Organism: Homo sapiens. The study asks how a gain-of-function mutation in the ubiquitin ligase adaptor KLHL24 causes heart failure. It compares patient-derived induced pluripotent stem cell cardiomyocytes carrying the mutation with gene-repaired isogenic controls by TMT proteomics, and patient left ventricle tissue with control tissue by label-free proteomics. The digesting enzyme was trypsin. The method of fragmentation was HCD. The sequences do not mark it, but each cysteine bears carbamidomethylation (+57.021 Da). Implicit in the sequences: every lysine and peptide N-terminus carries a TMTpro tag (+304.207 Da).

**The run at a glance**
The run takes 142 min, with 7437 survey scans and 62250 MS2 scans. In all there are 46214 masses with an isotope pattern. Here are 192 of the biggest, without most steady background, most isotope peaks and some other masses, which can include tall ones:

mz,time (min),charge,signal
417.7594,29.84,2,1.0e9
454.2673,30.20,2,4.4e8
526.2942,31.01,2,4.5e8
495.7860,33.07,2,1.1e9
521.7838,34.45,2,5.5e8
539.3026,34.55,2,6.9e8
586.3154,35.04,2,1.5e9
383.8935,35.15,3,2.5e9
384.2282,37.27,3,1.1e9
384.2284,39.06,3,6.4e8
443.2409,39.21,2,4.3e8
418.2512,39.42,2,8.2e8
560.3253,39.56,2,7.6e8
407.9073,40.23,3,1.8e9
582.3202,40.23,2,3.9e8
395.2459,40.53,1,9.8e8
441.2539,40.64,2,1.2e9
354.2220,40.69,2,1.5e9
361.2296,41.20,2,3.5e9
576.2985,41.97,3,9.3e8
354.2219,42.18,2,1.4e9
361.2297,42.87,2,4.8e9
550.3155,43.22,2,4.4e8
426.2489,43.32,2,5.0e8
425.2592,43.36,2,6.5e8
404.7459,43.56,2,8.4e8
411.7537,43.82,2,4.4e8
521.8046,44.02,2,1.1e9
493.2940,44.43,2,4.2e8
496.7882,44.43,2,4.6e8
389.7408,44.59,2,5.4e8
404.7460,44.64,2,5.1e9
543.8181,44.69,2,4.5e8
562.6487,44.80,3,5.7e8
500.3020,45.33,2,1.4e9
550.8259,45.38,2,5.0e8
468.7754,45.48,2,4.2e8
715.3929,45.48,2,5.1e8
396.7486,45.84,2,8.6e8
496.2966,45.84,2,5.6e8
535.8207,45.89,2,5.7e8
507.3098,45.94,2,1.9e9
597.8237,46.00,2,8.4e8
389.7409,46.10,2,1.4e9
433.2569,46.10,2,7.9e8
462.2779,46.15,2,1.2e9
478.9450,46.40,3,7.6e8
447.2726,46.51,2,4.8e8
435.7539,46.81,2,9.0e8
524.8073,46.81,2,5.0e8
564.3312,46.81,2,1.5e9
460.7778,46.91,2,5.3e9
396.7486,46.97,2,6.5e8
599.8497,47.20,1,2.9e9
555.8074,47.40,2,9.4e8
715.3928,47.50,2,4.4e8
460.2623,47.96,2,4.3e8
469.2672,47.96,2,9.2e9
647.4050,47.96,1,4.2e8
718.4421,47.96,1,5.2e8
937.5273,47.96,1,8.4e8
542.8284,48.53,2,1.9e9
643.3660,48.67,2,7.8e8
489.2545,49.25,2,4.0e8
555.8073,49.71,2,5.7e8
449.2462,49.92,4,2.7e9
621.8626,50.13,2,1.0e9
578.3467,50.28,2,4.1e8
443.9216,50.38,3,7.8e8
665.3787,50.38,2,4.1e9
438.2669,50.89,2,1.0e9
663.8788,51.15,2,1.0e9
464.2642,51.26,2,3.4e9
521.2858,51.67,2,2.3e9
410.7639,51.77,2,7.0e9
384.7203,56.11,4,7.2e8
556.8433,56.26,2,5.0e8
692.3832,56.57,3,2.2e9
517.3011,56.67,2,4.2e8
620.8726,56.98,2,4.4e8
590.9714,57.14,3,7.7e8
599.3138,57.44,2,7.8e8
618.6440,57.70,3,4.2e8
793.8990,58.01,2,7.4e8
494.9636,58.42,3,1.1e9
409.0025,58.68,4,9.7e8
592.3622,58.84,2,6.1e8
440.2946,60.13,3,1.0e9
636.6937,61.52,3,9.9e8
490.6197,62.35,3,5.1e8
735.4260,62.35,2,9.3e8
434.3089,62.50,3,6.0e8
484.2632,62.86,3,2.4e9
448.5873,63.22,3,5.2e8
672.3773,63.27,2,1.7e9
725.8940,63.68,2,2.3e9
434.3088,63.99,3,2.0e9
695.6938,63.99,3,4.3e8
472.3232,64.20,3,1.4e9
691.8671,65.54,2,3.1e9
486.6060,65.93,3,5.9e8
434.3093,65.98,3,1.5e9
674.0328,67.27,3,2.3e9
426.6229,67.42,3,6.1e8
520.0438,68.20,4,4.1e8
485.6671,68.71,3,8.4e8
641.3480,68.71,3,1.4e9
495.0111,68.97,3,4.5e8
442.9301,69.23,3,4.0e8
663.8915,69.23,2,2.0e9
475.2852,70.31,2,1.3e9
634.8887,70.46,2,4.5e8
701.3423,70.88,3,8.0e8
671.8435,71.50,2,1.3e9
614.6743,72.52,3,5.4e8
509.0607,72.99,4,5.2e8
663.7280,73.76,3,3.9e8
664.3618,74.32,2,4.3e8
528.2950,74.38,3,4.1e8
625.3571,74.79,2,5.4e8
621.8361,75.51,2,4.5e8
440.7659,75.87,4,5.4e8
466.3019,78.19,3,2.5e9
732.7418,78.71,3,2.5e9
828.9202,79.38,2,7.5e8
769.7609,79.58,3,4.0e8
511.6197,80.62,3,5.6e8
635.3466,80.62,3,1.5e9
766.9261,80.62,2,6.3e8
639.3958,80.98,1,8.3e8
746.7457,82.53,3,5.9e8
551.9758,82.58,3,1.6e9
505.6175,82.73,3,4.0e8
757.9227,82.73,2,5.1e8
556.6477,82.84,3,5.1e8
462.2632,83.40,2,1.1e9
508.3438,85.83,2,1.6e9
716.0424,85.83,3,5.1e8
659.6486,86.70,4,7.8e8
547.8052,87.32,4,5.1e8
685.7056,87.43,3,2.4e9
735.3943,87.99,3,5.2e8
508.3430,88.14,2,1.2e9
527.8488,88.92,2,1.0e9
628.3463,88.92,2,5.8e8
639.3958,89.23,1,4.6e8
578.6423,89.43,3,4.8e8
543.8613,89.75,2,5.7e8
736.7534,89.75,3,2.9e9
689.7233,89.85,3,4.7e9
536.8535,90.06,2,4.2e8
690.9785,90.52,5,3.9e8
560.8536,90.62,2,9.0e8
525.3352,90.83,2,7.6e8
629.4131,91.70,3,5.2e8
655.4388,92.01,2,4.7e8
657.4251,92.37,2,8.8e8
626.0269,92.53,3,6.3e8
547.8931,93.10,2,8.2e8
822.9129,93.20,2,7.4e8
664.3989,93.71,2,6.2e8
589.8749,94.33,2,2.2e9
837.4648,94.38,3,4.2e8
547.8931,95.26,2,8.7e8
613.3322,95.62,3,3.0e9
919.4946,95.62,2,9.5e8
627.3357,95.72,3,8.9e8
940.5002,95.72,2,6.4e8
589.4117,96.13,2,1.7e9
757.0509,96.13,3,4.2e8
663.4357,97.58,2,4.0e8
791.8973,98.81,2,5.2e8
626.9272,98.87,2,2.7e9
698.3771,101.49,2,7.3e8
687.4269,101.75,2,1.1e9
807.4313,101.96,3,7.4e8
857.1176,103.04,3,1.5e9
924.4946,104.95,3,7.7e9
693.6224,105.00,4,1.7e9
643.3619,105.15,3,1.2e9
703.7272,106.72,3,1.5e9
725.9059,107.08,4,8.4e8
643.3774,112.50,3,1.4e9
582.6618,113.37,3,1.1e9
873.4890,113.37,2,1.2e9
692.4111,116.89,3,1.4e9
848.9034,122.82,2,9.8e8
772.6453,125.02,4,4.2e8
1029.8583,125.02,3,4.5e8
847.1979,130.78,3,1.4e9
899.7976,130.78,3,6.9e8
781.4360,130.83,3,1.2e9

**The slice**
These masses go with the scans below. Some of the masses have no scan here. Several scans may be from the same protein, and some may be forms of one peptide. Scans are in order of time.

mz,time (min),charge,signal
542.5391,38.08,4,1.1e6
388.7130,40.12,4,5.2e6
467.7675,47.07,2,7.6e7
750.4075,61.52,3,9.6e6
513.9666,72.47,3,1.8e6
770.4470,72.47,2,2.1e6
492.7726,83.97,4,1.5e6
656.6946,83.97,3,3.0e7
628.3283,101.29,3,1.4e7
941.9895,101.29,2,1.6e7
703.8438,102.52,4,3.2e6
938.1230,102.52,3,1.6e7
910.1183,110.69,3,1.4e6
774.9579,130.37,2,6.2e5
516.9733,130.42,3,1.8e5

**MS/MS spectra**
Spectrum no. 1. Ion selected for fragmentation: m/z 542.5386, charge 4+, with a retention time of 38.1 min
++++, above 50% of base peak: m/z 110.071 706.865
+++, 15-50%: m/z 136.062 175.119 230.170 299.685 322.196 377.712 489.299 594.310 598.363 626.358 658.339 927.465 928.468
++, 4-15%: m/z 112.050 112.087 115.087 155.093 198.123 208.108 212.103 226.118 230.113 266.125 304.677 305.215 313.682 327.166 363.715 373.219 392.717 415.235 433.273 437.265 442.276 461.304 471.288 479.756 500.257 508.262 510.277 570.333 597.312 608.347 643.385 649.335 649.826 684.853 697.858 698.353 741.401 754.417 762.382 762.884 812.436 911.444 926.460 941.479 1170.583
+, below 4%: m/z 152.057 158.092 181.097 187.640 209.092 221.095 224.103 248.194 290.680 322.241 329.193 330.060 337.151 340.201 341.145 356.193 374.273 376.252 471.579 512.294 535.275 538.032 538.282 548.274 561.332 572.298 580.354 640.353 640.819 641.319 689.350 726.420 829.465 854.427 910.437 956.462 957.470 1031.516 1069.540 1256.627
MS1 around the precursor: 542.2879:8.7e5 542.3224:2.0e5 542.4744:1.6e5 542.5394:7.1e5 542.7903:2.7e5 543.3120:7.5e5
Fragment matches: nothing assigned
Sequence: no reliable match

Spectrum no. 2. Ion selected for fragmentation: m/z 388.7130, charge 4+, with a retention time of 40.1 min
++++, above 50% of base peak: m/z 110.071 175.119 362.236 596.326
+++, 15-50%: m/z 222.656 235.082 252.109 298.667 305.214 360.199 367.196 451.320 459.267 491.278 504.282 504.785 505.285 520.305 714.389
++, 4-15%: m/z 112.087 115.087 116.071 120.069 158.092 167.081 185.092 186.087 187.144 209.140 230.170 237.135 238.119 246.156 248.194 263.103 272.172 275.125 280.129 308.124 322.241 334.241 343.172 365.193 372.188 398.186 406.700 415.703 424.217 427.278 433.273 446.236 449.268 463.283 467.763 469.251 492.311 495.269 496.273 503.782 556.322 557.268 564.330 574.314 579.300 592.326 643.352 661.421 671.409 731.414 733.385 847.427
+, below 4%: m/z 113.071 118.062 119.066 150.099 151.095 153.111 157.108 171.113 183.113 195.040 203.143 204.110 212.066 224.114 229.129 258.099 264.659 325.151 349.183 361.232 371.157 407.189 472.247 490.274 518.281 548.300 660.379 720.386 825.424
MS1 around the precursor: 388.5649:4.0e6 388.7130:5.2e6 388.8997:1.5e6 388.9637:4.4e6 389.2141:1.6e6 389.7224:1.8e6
Fragment matches: 175.119 = y1 | 246.156 = y2 | 360.199 = y3 | 459.267 = y4 | 596.326 = y5 | 298.667 = y5 2+ | 733.385 = y6 | 367.196 = y6 2+ | 847.427 = y7 | 424.217 = y7 2+ | 362.236 = b1 | 491.278 = b2 | 592.326 = b3 | 365.193 = b7 3+ | 157.108 = y1-H2O | 158.092 = y1-NH3 | 229.129 = y2-NH3 | 343.172 = y3-NH3 | 579.300 = y5-NH3 | 415.703 = y7-NH3 2+ | 472.247 = y8-NH3 2+ | 574.314 = b3-H2O | 334.241 = a1 | 463.283 = a2 | 564.330 = a3 | 186.087 = internal NA | 209.140 = internal HV-CO | 224.114 = internal NH-CO | 237.135 = internal HV | 252.109 = internal NH | 275.125 = internal HH | 110.071 = immonium H | 112.087 = immonium R-NH3 | 305.214 = tag ion
Sequence: GETLNHHVNAR
How sure: secure, 99%
From: Retinol dehydrogenase 13 (RDH13, Q8NBN7)

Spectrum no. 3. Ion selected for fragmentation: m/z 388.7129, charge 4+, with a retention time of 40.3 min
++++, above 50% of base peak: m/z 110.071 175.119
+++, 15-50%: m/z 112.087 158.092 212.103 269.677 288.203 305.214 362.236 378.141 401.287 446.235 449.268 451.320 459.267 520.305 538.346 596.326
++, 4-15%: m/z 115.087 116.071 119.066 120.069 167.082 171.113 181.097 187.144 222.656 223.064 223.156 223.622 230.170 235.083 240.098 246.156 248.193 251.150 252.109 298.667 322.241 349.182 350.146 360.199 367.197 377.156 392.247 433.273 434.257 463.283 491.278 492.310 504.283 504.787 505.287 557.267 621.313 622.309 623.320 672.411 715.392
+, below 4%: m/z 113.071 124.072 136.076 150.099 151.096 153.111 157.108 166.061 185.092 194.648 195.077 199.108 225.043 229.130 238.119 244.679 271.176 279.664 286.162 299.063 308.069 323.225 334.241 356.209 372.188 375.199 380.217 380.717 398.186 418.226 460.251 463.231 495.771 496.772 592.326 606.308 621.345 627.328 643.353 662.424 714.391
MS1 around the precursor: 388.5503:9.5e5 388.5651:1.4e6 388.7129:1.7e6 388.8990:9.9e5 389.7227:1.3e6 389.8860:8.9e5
The same precursor as scan 2 and at about the same time. Shared peaks include that scan's b3, y1, y2, y3, y4, y5, y5 2+ and y6 2+.
Fragment matches: 175.119 = y1 | 246.156 = y2 | 360.199 = y3 | 459.267 = y4 | 596.326 = y5 | 298.667 = y5 2+ | 367.197 = y6 2+ | 362.236 = b1 | 491.278 = b2 | 592.326 = b3 | 157.108 = y1-H2O | 158.092 = y1-NH3 | 229.130 = y2-NH3 | 334.241 = a1 | 463.283 = a2 | 110.071 = immonium H | 112.087 = immonium R-NH3 | 305.214 = tag ion
Sequence: GETLNHHVNAR
How sure: secure, 99%
From: Retinol dehydrogenase 13 (RDH13, Q8NBN7)

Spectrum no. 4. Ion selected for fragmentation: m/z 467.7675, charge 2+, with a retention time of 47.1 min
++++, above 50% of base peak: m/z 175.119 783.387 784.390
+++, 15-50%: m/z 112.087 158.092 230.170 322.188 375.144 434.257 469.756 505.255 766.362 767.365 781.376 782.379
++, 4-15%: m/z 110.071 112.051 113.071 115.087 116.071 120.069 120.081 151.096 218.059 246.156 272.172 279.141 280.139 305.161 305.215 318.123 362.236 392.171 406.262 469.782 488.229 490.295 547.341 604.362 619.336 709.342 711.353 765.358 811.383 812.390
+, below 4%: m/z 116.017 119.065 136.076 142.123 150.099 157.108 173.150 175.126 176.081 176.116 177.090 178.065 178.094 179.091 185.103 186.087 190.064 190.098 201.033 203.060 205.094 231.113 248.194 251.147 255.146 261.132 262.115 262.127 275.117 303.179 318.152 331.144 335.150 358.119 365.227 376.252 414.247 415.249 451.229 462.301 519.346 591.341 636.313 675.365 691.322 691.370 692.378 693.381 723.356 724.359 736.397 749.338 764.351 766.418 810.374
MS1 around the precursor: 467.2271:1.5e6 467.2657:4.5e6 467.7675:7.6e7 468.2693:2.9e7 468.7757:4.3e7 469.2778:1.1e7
Fragment matches: nothing assigned
Sequence: unknown

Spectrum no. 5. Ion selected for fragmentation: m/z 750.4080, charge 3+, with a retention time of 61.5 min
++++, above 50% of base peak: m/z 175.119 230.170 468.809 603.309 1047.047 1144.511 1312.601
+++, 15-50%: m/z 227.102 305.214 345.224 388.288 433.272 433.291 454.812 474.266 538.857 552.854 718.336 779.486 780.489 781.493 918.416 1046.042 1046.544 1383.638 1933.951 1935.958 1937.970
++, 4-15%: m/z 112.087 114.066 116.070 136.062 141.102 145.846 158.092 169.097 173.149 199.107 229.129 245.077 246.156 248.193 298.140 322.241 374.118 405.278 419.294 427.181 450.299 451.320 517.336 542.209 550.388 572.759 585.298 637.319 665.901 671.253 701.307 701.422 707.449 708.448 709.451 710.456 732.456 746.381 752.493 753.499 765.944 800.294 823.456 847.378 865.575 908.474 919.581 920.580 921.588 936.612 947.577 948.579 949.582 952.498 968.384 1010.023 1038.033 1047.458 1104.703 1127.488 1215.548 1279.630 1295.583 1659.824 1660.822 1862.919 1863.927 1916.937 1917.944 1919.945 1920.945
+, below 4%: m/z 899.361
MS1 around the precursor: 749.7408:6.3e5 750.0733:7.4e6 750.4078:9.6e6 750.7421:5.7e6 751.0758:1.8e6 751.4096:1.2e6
Fragment matches: 175.119 = y1 | 246.156 = y2 | 345.224 = y3 | 474.266 = y4 | 603.309 = y5 | 718.336 = y6 | 847.378 = y7 | 918.416 = y8 | 1047.458 = y9 | 1144.511 = y10 | 572.759 = y10 2+ | 1215.548 = y11 | 1312.601 = y12 | 1383.638 = y13 | 908.474 = y14 2+ | 433.272 = b1 | 865.575 = b2 | 433.291 = b2 2+ | 936.612 = b3 | 468.809 = b3 2+ | 517.336 = b4 2+ | 1104.703 = b5 | 552.854 = b5 2+ | 665.901 = b7 2+ | 701.422 = b8 2+ | 765.944 = b9 2+ | 823.456 = b10 2+ | 952.498 = b12 2+ | 158.092 = y1-NH3 | 229.129 = y2-NH3 | 585.298 = y5-H2O | 701.307 = y6-NH3 | 1127.488 = y10-NH3 | 1295.583 = y12-NH3 | 919.581 = b3-NH3 | 405.278 = a1 | 141.102 = internal AP-CO | 169.097 = internal AP | 199.107 = internal PE-CO | 227.102 = internal PE | 245.077 = internal ED | 298.140 = internal APE | 374.118 = internal EDE | 427.181 = internal PEAE | 542.209 = internal PEAED | 671.253 = internal PEAEDE | 112.087 = immonium R-NH3 | 305.214 = tag ion | 920.580 = b3-NH3 isotope | 921.588 = b3-NH3 2nd isotope
Sequence: QKAPAPEAEDEEVAR isolated at M+1
How sure: secure, 99%
From: Retinol dehydrogenase 13 (RDH13, Q8NBN7)

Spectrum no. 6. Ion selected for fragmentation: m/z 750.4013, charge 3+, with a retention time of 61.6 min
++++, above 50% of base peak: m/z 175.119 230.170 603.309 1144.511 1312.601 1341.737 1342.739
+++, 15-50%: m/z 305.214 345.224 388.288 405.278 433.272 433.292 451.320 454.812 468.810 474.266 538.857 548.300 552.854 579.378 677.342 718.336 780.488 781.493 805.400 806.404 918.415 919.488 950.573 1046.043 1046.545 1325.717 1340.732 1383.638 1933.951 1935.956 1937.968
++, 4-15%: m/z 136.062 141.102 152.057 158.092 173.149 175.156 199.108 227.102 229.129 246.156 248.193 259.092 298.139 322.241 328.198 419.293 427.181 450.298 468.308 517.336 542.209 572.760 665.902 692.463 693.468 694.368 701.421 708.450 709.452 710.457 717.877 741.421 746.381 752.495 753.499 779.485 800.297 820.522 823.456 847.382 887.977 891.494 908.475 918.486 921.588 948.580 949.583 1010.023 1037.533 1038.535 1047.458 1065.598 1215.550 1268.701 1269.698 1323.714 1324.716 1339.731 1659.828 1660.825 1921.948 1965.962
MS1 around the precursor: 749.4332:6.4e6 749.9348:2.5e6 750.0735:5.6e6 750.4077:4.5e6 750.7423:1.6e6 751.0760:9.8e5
Fragment matches: 175.119 = y1 | 246.156 = y2 | 345.224 = y3 | 474.266 = y4 | 603.309 = y5 | 718.336 = y6 | 847.382 = y7 | 918.415 = y8 | 1047.458 = y9 | 1144.511 = y10 | 572.760 = y10 2+ | 1215.550 = y11 | 1312.601 = y12 | 1383.638 = y13 | 908.475 = y14 2+ | 433.272 = b1 | 433.292 = b2 2+ | 468.810 = b3 2+ | 517.336 = b4 2+ | 552.854 = b5 2+ | 665.902 = b7 2+ | 701.421 = b8 2+ | 823.456 = b10 2+ | 887.977 = b11 2+ | 158.092 = y1-NH3 | 229.129 = y2-NH3 | 328.198 = y3-NH3 | 405.278 = a1 | 298.139 = internal APE | 427.181 = internal PEAE | 542.209 = internal PEAED | 305.214 = tag ion
Sequence: QKAPAPEAEDEEVAR isolated at M+1
How sure: probable, 90%
From: Retinol dehydrogenase 13 (RDH13, Q8NBN7)

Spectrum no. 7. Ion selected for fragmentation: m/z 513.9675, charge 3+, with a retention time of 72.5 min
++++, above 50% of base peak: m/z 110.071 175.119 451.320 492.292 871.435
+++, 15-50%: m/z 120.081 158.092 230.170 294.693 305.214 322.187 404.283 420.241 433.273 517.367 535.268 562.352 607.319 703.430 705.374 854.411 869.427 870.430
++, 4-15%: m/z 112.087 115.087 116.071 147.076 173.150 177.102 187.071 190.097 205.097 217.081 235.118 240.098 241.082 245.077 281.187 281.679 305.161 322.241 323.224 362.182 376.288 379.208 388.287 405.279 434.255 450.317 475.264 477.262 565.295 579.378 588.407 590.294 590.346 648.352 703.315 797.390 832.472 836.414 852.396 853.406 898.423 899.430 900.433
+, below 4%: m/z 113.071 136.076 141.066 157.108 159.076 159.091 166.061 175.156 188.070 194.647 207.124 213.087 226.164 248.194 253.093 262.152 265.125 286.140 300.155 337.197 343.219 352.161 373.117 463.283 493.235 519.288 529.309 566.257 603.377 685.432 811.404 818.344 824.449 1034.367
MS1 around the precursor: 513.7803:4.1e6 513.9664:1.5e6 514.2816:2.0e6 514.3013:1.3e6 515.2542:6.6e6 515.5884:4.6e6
Fragment matches: 451.320 = y1 | 226.164 = y1 2+ | 579.378 = y2 | 404.283 = b1 | 517.367 = b2 | 588.407 = b3 | 703.430 = b4 | 832.472 = b5 | 562.352 = y2-NH3 | 281.679 = y2-NH3 2+ | 376.288 = a1 | 305.214 = tag ion
Sequence: VIADEEQK
How sure: secure, 99%
From: Tripartite motif-containing protein 44 (TRIM44, Q96DX7)

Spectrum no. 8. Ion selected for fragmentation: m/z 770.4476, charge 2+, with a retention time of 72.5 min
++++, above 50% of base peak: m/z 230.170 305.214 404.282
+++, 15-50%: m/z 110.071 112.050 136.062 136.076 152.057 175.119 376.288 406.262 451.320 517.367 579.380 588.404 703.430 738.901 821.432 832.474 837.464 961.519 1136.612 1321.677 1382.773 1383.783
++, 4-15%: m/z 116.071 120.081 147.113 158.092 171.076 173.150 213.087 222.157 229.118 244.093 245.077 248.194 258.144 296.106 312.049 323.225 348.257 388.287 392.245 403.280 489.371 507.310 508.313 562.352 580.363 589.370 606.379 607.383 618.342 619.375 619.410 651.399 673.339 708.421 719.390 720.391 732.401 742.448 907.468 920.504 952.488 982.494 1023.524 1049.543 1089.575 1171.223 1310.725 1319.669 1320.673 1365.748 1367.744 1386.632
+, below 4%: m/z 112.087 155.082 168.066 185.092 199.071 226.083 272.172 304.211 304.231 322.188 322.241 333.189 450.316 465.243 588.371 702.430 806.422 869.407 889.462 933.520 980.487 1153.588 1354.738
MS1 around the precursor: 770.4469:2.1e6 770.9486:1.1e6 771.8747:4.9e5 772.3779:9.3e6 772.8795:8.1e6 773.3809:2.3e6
Same neutral mass as scan 7, in a different charge state and at about the same time. Shared peaks include that scan's b1, b2, b3, b4, b5, y1 and y2.
Fragment matches: 451.320 = y1 | 579.380 = y2 | 708.421 = y3 | 837.464 = y4 | 952.488 = y5 | 1023.524 = y6 | 1136.612 = y7 | 404.282 = b1 | 517.367 = b2 | 588.404 = b3 | 703.430 = b4 | 832.474 = b5 | 961.519 = b6 | 1089.575 = b7 | 562.352 = y2-NH3 | 376.288 = a1 | 489.371 = a2 | 933.520 = a6 | 305.214 = tag ion
Sequence: VIADEEQK
How sure: secure, 99%
From: Tripartite motif-containing protein 44 (TRIM44, Q96DX7)

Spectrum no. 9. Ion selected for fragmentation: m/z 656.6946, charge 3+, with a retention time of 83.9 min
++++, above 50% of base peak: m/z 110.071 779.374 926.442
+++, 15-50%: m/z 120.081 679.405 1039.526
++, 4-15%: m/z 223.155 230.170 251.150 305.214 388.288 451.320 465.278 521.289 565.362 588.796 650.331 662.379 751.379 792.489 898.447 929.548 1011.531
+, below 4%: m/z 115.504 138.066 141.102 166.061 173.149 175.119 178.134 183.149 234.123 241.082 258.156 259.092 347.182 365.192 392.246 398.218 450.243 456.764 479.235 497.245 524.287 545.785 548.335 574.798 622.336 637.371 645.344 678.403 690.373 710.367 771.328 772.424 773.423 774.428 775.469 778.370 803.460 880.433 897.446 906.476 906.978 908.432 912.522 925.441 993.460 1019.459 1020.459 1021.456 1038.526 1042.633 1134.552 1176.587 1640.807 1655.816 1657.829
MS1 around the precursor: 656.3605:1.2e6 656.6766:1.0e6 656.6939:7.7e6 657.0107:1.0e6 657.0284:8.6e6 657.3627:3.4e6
Fragment matches: 451.320 = y1 | 565.362 = y2 | 679.405 = y3 | 792.489 = y4 | 929.548 = y5 | 465.278 = y5 2+ | 1042.633 = y6 | 392.246 = b1 | 521.289 = b2 | 650.331 = b3 | 779.374 = b4 | 926.442 = b5 | 1039.526 = b6 | 1176.587 = b7 | 588.796 = b7 2+ | 645.344 = b8 2+ | 548.335 = y2-NH3 | 662.379 = y3-NH3 | 775.469 = y4-NH3 | 912.522 = y5-NH3 | 456.764 = y5-NH3 2+ | 908.432 = b5-H2O | 622.336 = a3 | 751.379 = a4 | 898.447 = a5 | 1011.531 = a6 | 223.155 = internal IH-CO | 241.082 = internal EE-H2O | 251.150 = internal IH | 259.092 = internal EE | 365.192 = internal HIN | 398.218 = internal FIH | 479.235 = internal HINN | 110.071 = immonium H | 120.081 = immonium F | 305.214 = tag ion
Sequence: SEEEFIHINNK
How sure: secure, 99%
From: Lysine--tRNA ligase (KARS1, Q15046)

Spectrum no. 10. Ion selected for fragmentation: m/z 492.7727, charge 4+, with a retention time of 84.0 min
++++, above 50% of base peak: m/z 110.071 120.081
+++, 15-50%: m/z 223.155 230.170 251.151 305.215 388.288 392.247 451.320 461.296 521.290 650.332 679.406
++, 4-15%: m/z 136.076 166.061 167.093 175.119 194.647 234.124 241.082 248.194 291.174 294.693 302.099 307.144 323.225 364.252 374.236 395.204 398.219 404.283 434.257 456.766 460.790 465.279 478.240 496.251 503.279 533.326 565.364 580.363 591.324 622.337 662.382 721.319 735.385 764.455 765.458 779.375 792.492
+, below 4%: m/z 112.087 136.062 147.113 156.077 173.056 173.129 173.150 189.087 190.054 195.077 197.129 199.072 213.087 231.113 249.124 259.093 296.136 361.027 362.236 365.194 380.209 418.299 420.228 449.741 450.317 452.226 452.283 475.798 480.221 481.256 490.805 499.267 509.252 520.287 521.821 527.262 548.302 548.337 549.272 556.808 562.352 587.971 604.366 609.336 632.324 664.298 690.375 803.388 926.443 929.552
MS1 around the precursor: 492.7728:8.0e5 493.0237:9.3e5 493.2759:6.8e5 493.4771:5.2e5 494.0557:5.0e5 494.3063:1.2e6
Same neutral mass as scan 9, at another charge and at about the same time. The peaks in common include scan 9's b4, b5, y1, y2, y3, y4, y5 and y5 2+.
Fragment matches: 451.320 = y1 | 565.364 = y2 | 679.406 = y3 | 792.492 = y4 | 929.552 = y5 | 465.279 = y5 2+ | 521.821 = y6 2+ | 392.247 = b1 | 521.290 = b2 | 650.332 = b3 | 779.375 = b4 | 926.443 = b5 | 548.337 = y2-NH3 | 662.382 = y3-NH3 | 456.766 = y5-NH3 2+ | 503.279 = b2-H2O | 632.324 = b3-H2O | 364.252 = a1 | 622.337 = a3 | 223.155 = internal IH-CO | 241.082 = internal EE-H2O | 251.151 = internal IH | 259.093 = internal EE | 365.194 = internal HIN | 398.219 = internal FIH | 527.262 = internal EFIH | 110.071 = immonium H | 120.081 = immonium F | 305.215 = tag ion
Sequence: SEEEFIHINNK
How sure: secure, 99%
From: Lysine--tRNA ligase (KARS1, Q15046)

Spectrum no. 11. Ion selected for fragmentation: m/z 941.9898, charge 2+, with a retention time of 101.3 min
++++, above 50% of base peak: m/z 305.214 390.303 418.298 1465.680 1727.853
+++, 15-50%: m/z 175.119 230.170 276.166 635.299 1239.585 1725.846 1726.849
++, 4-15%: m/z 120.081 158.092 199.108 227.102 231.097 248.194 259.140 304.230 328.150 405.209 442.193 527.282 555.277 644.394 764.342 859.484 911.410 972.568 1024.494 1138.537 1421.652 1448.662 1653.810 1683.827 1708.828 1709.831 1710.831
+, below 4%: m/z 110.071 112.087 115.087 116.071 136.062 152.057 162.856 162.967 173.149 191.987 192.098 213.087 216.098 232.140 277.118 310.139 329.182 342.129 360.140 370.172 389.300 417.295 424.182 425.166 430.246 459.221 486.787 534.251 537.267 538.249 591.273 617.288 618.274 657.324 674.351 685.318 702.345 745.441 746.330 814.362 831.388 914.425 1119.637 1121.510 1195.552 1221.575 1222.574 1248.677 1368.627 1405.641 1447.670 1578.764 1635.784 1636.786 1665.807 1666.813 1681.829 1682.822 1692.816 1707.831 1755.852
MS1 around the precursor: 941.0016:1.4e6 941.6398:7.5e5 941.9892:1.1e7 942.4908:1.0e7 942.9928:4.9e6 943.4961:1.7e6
Fragment matches: 175.119 = y1 | 276.166 = y2 | 405.209 = y3 | 534.251 = y4 | 635.299 = y5 | 764.342 = y6 | 911.410 = y7 | 1024.494 = y8 | 1138.537 = y9 | 1239.585 = y10 | 1368.627 = y11 | 1465.680 = y12 | 418.298 = b1 | 644.394 = b3 | 745.441 = b4 | 859.484 = b5 | 972.568 = b6 | 1119.637 = b7 | 1248.677 = b8 | 158.092 = y1-NH3 | 259.140 = y2-NH3 | 617.288 = y5-H2O | 618.274 = y5-NH3 | 746.330 = y6-H2O | 1121.510 = y9-NH3 | 1221.575 = y10-H2O | 1447.670 = y12-H2O | 1448.662 = y12-NH3 | 390.303 = a1 | 199.108 = internal PE-CO | 213.087 = internal ET-H2O | 216.098 = internal TN | 227.102 = internal PE | 231.097 = internal ET | 277.118 = internal FE | 310.139 = internal PET-H2O | 328.150 = internal PET | 329.182 = internal TNL | 342.129 = internal ETE-H2O | 360.140 = internal ETE | 442.193 = internal PETN | 555.277 = internal PETNL | 702.345 = internal PETNLF | 112.087 = immonium R-NH3 | 120.081 = immonium F | 305.214 = tag ion | 1222.574 = y10-H2O isotope
Sequence: LPETNLFETEETR
How sure: secure, 99%
From: Lysine--tRNA ligase (KARS1, Q15046)

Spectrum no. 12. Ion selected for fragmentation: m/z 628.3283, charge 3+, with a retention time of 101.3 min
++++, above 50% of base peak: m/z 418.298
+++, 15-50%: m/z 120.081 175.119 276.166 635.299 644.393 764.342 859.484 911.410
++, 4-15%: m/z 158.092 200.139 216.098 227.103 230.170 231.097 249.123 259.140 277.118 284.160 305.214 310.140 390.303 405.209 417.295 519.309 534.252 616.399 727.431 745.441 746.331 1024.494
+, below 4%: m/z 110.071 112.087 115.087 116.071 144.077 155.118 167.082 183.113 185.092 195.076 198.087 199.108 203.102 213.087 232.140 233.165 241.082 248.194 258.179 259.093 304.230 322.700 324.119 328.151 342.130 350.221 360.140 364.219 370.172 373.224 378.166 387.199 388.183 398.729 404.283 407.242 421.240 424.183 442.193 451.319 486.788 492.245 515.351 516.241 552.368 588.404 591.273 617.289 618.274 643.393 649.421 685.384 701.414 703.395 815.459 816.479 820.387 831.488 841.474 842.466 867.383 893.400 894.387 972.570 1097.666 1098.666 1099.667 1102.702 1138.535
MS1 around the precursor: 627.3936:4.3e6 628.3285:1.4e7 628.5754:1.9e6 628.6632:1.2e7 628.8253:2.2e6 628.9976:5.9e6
Same neutral mass as scan 11, in a different charge state and at about the same time. Shared peaks include scan 11's y2, y3, y4, y5, y6, y7, y8 and y9.
Fragment matches: 175.119 = y1 | 276.166 = y2 | 405.209 = y3 | 534.252 = y4 | 635.299 = y5 | 764.342 = y6 | 911.410 = y7 | 1024.494 = y8 | 1138.535 = y9 | 418.298 = b1 | 515.351 = b2 | 644.393 = b3 | 745.441 = b4 | 859.484 = b5 | 972.570 = b6 | 158.092 = y1-NH3 | 259.140 = y2-NH3 | 387.199 = y3-H2O | 388.183 = y3-NH3 | 516.241 = y4-H2O | 617.289 = y5-H2O | 618.274 = y5-NH3 | 746.331 = y6-H2O | 893.400 = y7-H2O | 894.387 = y7-NH3 | 727.431 = b4-H2O | 841.474 = b5-H2O | 390.303 = a1 | 616.399 = a3 | 831.488 = a5 | 198.087 = internal TN-H2O | 199.108 = internal PE-CO | 203.102 = internal ET-CO | 213.087 = internal ET-H2O | 216.098 = internal TN | 227.103 = internal PE | 231.097 = internal ET | 241.082 = internal EE-H2O | 249.123 = internal FE-CO | 259.093 = internal EE | 277.118 = internal FE | 310.140 = internal PET-H2O | 328.151 = internal PET | 342.130 = internal ETE-H2O | 360.140 = internal ETE | 378.166 = internal FET | 442.193 = internal PETN | 112.087 = immonium R-NH3 | 120.081 = immonium F | 305.214 = tag ion
Sequence: LPETNLFETEETR
How sure: secure, 99%
From: Lysine--tRNA ligase (KARS1, Q15046)

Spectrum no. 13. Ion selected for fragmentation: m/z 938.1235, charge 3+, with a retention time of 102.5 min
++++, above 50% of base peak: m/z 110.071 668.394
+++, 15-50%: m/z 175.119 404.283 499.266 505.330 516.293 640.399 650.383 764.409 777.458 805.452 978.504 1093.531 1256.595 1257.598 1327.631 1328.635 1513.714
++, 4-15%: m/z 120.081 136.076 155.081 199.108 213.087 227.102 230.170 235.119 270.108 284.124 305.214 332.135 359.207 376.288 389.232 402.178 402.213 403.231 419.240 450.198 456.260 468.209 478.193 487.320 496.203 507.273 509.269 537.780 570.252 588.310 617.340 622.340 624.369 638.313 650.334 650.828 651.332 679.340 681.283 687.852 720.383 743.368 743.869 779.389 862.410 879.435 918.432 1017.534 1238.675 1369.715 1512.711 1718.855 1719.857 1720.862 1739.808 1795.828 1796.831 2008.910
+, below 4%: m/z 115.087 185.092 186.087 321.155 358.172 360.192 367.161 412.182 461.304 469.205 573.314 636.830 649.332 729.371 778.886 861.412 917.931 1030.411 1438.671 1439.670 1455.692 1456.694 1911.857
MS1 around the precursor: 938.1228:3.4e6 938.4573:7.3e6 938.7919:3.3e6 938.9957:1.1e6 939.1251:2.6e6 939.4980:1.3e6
Fragment matches: 175.119 = y1 | 419.240 = y3 | 516.293 = y4 | 617.340 = y5 | 764.409 = y6 | 879.435 = y7 | 978.504 = y8 | 1093.531 = y9 | 1256.595 = y10 | 1327.631 = y11 | 1455.692 = y12 | 1512.711 = y13 | 1795.828 = y16 | 404.283 = b1 | 505.330 = b2 | 668.394 = b3 | 805.452 = b4 | 403.231 = b4 2+ | 1017.534 = b6 | 509.269 = b6 2+ | 537.780 = b7 2+ | 650.828 = b9 2+ | 679.340 = b10 2+ | 743.368 = b11 2+ | 778.886 = b12 2+ | 917.931 = b14 2+ | 402.213 = y3-NH3 | 499.266 = y4-NH3 | 862.410 = y7-NH3 | 1438.671 = y12-NH3 | 487.320 = b2-H2O | 650.383 = b3-H2O | 376.288 = a1 | 640.399 = a3 | 777.458 = a4 | 155.081 = internal GP | 185.092 = internal PD-CO | 186.087 = internal GQ | 199.108 = internal TP | 213.087 = internal PD | 227.102 = internal PE | 235.119 = internal HP | 270.108 = internal PDG | 284.124 = internal GPE | 367.161 = internal PDGP | 402.178 = internal TYH | 412.182 = internal PEGQ | 478.193 = internal QAYD | 496.203 = internal PDGPE | 110.071 = immonium H | 120.081 = immonium F | 136.076 = immonium Y | 305.214 = tag ion | 743.869 = b11 2+ isotope | 779.389 = b12 2+ isotope | 918.432 = b14 2+ isotope | 1257.598 = y10 isotope | 1328.635 = y11 isotope | 1439.670 = y12-NH3 isotope | 1456.694 = y12 isotope | 1513.714 = y13 isotope | 1796.831 = y16 isotope
Sequence: VTYHPDGPEGQAYDVDFTPPFR
How sure: secure, 99%
From: Lysine--tRNA ligase (KARS1, Q15046)

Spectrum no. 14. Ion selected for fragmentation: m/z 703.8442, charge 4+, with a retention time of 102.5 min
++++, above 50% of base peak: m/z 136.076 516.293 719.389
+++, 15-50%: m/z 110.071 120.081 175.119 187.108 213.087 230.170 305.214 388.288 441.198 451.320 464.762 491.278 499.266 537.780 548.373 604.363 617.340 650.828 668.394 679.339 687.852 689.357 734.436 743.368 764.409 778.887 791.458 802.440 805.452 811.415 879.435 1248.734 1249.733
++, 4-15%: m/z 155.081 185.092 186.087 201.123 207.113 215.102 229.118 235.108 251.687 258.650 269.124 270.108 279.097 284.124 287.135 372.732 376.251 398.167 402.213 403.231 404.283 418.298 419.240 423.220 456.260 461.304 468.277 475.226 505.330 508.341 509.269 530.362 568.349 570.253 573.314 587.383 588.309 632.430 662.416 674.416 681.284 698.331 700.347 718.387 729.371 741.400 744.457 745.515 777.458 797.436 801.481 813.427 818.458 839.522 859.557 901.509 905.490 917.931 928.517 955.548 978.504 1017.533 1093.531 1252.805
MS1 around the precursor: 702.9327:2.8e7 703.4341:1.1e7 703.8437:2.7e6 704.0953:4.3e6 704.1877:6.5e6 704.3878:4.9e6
Same neutral mass as scan 13, in a different charge state and at about the same time. The peaks in common include scan 13's y1, y3, y4, y5, y6, y7, y8 and y9.
Fragment matches: 175.119 = y1 | 419.240 = y3 | 516.293 = y4 | 258.650 = y4 2+ | 617.340 = y5 | 764.409 = y6 | 879.435 = y7 | 978.504 = y8 | 1093.531 = y9 | 404.283 = b1 | 505.330 = b2 | 668.394 = b3 | 805.452 = b4 | 403.231 = b4 2+ | 1017.533 = b6 | 509.269 = b6 2+ | 537.780 = b7 2+ | 650.828 = b9 2+ | 679.339 = b10 2+ | 743.368 = b11 2+ | 778.887 = b12 2+ | 917.931 = b14 2+ | 402.213 = y3-NH3 | 499.266 = y4-NH3 | 777.458 = a4 | 270.108 = internal PDG | 284.124 = internal GPE | 110.071 = immonium H | 120.081 = immonium F | 136.076 = immonium Y | 305.214 = tag ion
Sequence: VTYHPDGPEGQAYDVDFTPPFR
How sure: secure, 99%
From: Lysine--tRNA ligase (KARS1, Q15046)

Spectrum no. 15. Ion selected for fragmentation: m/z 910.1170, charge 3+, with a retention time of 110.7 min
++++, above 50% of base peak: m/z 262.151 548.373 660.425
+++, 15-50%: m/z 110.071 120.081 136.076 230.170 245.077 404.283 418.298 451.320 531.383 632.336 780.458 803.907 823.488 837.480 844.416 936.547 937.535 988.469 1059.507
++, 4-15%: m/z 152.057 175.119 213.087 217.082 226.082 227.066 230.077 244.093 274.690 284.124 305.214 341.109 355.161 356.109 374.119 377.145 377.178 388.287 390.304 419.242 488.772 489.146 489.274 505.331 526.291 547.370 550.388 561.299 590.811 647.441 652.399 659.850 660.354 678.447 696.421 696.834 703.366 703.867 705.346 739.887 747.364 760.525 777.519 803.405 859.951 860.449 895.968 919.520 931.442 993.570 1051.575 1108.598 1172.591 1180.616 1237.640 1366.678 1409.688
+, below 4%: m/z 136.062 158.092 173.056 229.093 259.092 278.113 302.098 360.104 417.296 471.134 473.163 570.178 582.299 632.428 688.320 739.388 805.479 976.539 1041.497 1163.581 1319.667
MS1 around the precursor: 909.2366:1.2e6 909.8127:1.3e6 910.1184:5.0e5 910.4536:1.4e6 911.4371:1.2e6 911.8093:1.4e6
Fragment matches: 175.119 = y1 | 262.151 = y2 | 377.178 = y3 | 561.299 = y5 | 632.336 = y6 | 747.364 = y7 | 844.416 = y8 | 931.442 = y9 | 988.469 = y10 | 1059.507 = y11 | 1172.591 = y12 | 1319.667 = y13 | 418.298 = b1 | 531.383 = b2 | 660.425 = b3 | 823.488 = b4 | 937.535 = b5 | 1051.575 = b6 | 1180.616 = b7 | 1409.688 = b9 | 158.092 = y1-NH3 | 1041.497 = y11-H2O | 805.479 = b4-H2O | 919.520 = b5-H2O | 1163.581 = b7-NH3 | 390.304 = a1 | 632.428 = a3 | 213.087 = internal PD | 226.082 = internal NE-H2O | 229.093 = internal NN | 230.077 = internal ND | 244.093 = internal NE | 278.113 = internal YN | 284.124 = internal PDA | 355.161 = internal PDAA | 377.145 = internal NDF | 473.163 = internal NEND | 120.081 = immonium F | 136.076 = immonium Y | 305.214 = tag ion
Sequence: ILEYNNENDFLAGSPDAAIDSR
How sure: secure, 99%
From: RNA-binding protein MEX3A (MEX3A, A1L020)
Apparently also in the isolation window: VTFQGVGDEEDEDEIIVPK (3+), giving 451.320 = y1 | 505.331 = b2 | 548.373 = y2 | 647.441 = y3 | 652.399 = b3 | 760.525 = y4 | 780.458 = b4 | 837.480 = b5 | 936.547 = b6 | 993.570 = b7 | 1108.598 = b8 | 1237.640 = b9 | 1366.678 = b10

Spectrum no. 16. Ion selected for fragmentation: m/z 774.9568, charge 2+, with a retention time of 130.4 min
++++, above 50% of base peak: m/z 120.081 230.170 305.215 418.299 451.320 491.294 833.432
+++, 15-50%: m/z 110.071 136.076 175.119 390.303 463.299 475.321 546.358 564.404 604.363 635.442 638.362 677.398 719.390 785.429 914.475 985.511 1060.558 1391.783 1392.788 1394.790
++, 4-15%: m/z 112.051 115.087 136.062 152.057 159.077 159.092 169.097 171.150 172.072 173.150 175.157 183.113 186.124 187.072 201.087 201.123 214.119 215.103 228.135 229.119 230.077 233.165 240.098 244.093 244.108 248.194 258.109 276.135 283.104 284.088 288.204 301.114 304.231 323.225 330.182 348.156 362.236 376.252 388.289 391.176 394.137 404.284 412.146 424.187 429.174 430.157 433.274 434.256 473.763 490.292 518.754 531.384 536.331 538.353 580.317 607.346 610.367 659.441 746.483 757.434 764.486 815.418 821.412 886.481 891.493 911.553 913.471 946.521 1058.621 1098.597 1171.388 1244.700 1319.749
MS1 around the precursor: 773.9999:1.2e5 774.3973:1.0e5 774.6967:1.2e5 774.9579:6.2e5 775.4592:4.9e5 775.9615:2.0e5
Fragment matches: 451.320 = y1 | 564.404 = y2 | 635.442 = y3 | 764.486 = y4 | 911.553 = y5 | 1058.621 = y6 | 491.294 = b1 | 638.362 = b2 | 785.429 = b3 | 914.475 = b4 | 985.511 = b5 | 1098.597 = b6 | 463.299 = a1 | 610.367 = a2 | 757.434 = a3 | 886.481 = a4 | 348.156 = internal FEA | 424.187 = internal FFE | 120.081 = immonium F | 159.092 = immonium W | 305.215 = tag ion
Sequence: WFFEALK
How sure: secure, 99%
From: TLC domain-containing protein 4 (TLCD4, Q96MV1)

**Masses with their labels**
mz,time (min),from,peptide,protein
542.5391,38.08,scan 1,unassigned,-
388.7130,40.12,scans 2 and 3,GETLNHHVNAR,RDH13
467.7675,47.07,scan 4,unassigned,-
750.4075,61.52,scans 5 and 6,QKAPAPEAEDEEVAR isolated at M+1,RDH13
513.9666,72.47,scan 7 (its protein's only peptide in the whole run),VIADEEQK,TRIM44 (rests on one peptide)
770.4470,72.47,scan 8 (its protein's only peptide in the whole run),VIADEEQK,TRIM44 (rests on one peptide)
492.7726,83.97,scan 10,SEEEFIHINNK,KARS1
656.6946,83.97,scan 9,SEEEFIHINNK,KARS1
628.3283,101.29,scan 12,LPETNLFETEETR,KARS1
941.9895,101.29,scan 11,LPETNLFETEETR,KARS1
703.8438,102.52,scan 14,VTYHPDGPEGQAYDVDFTPPFR,KARS1
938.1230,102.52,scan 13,VTYHPDGPEGQAYDVDFTPPFR,KARS1
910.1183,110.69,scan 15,ILEYNNENDFLAGSPDAAIDSR,MEX3A
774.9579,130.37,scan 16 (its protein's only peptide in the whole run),WFFEALK,TLCD4 (rests on one peptide)
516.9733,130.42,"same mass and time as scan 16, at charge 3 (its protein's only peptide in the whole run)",WFFEALK,TLCD4 (rests on one peptide)

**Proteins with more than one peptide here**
- Scans 2, 3, 5 and 6: 2 peptides of Retinol dehydrogenase 13 (RDH13, Q8NBN7). These scans cover residues 84-94 and 293-307 of its 331 residues.
- Scans 9, 10, 11, 12, 13 and 14: 3 peptides of Lysine--tRNA ligase (KARS1, Q15046). These scans cover residues 165-175, 371-392 and 408-420 of its 597 residues.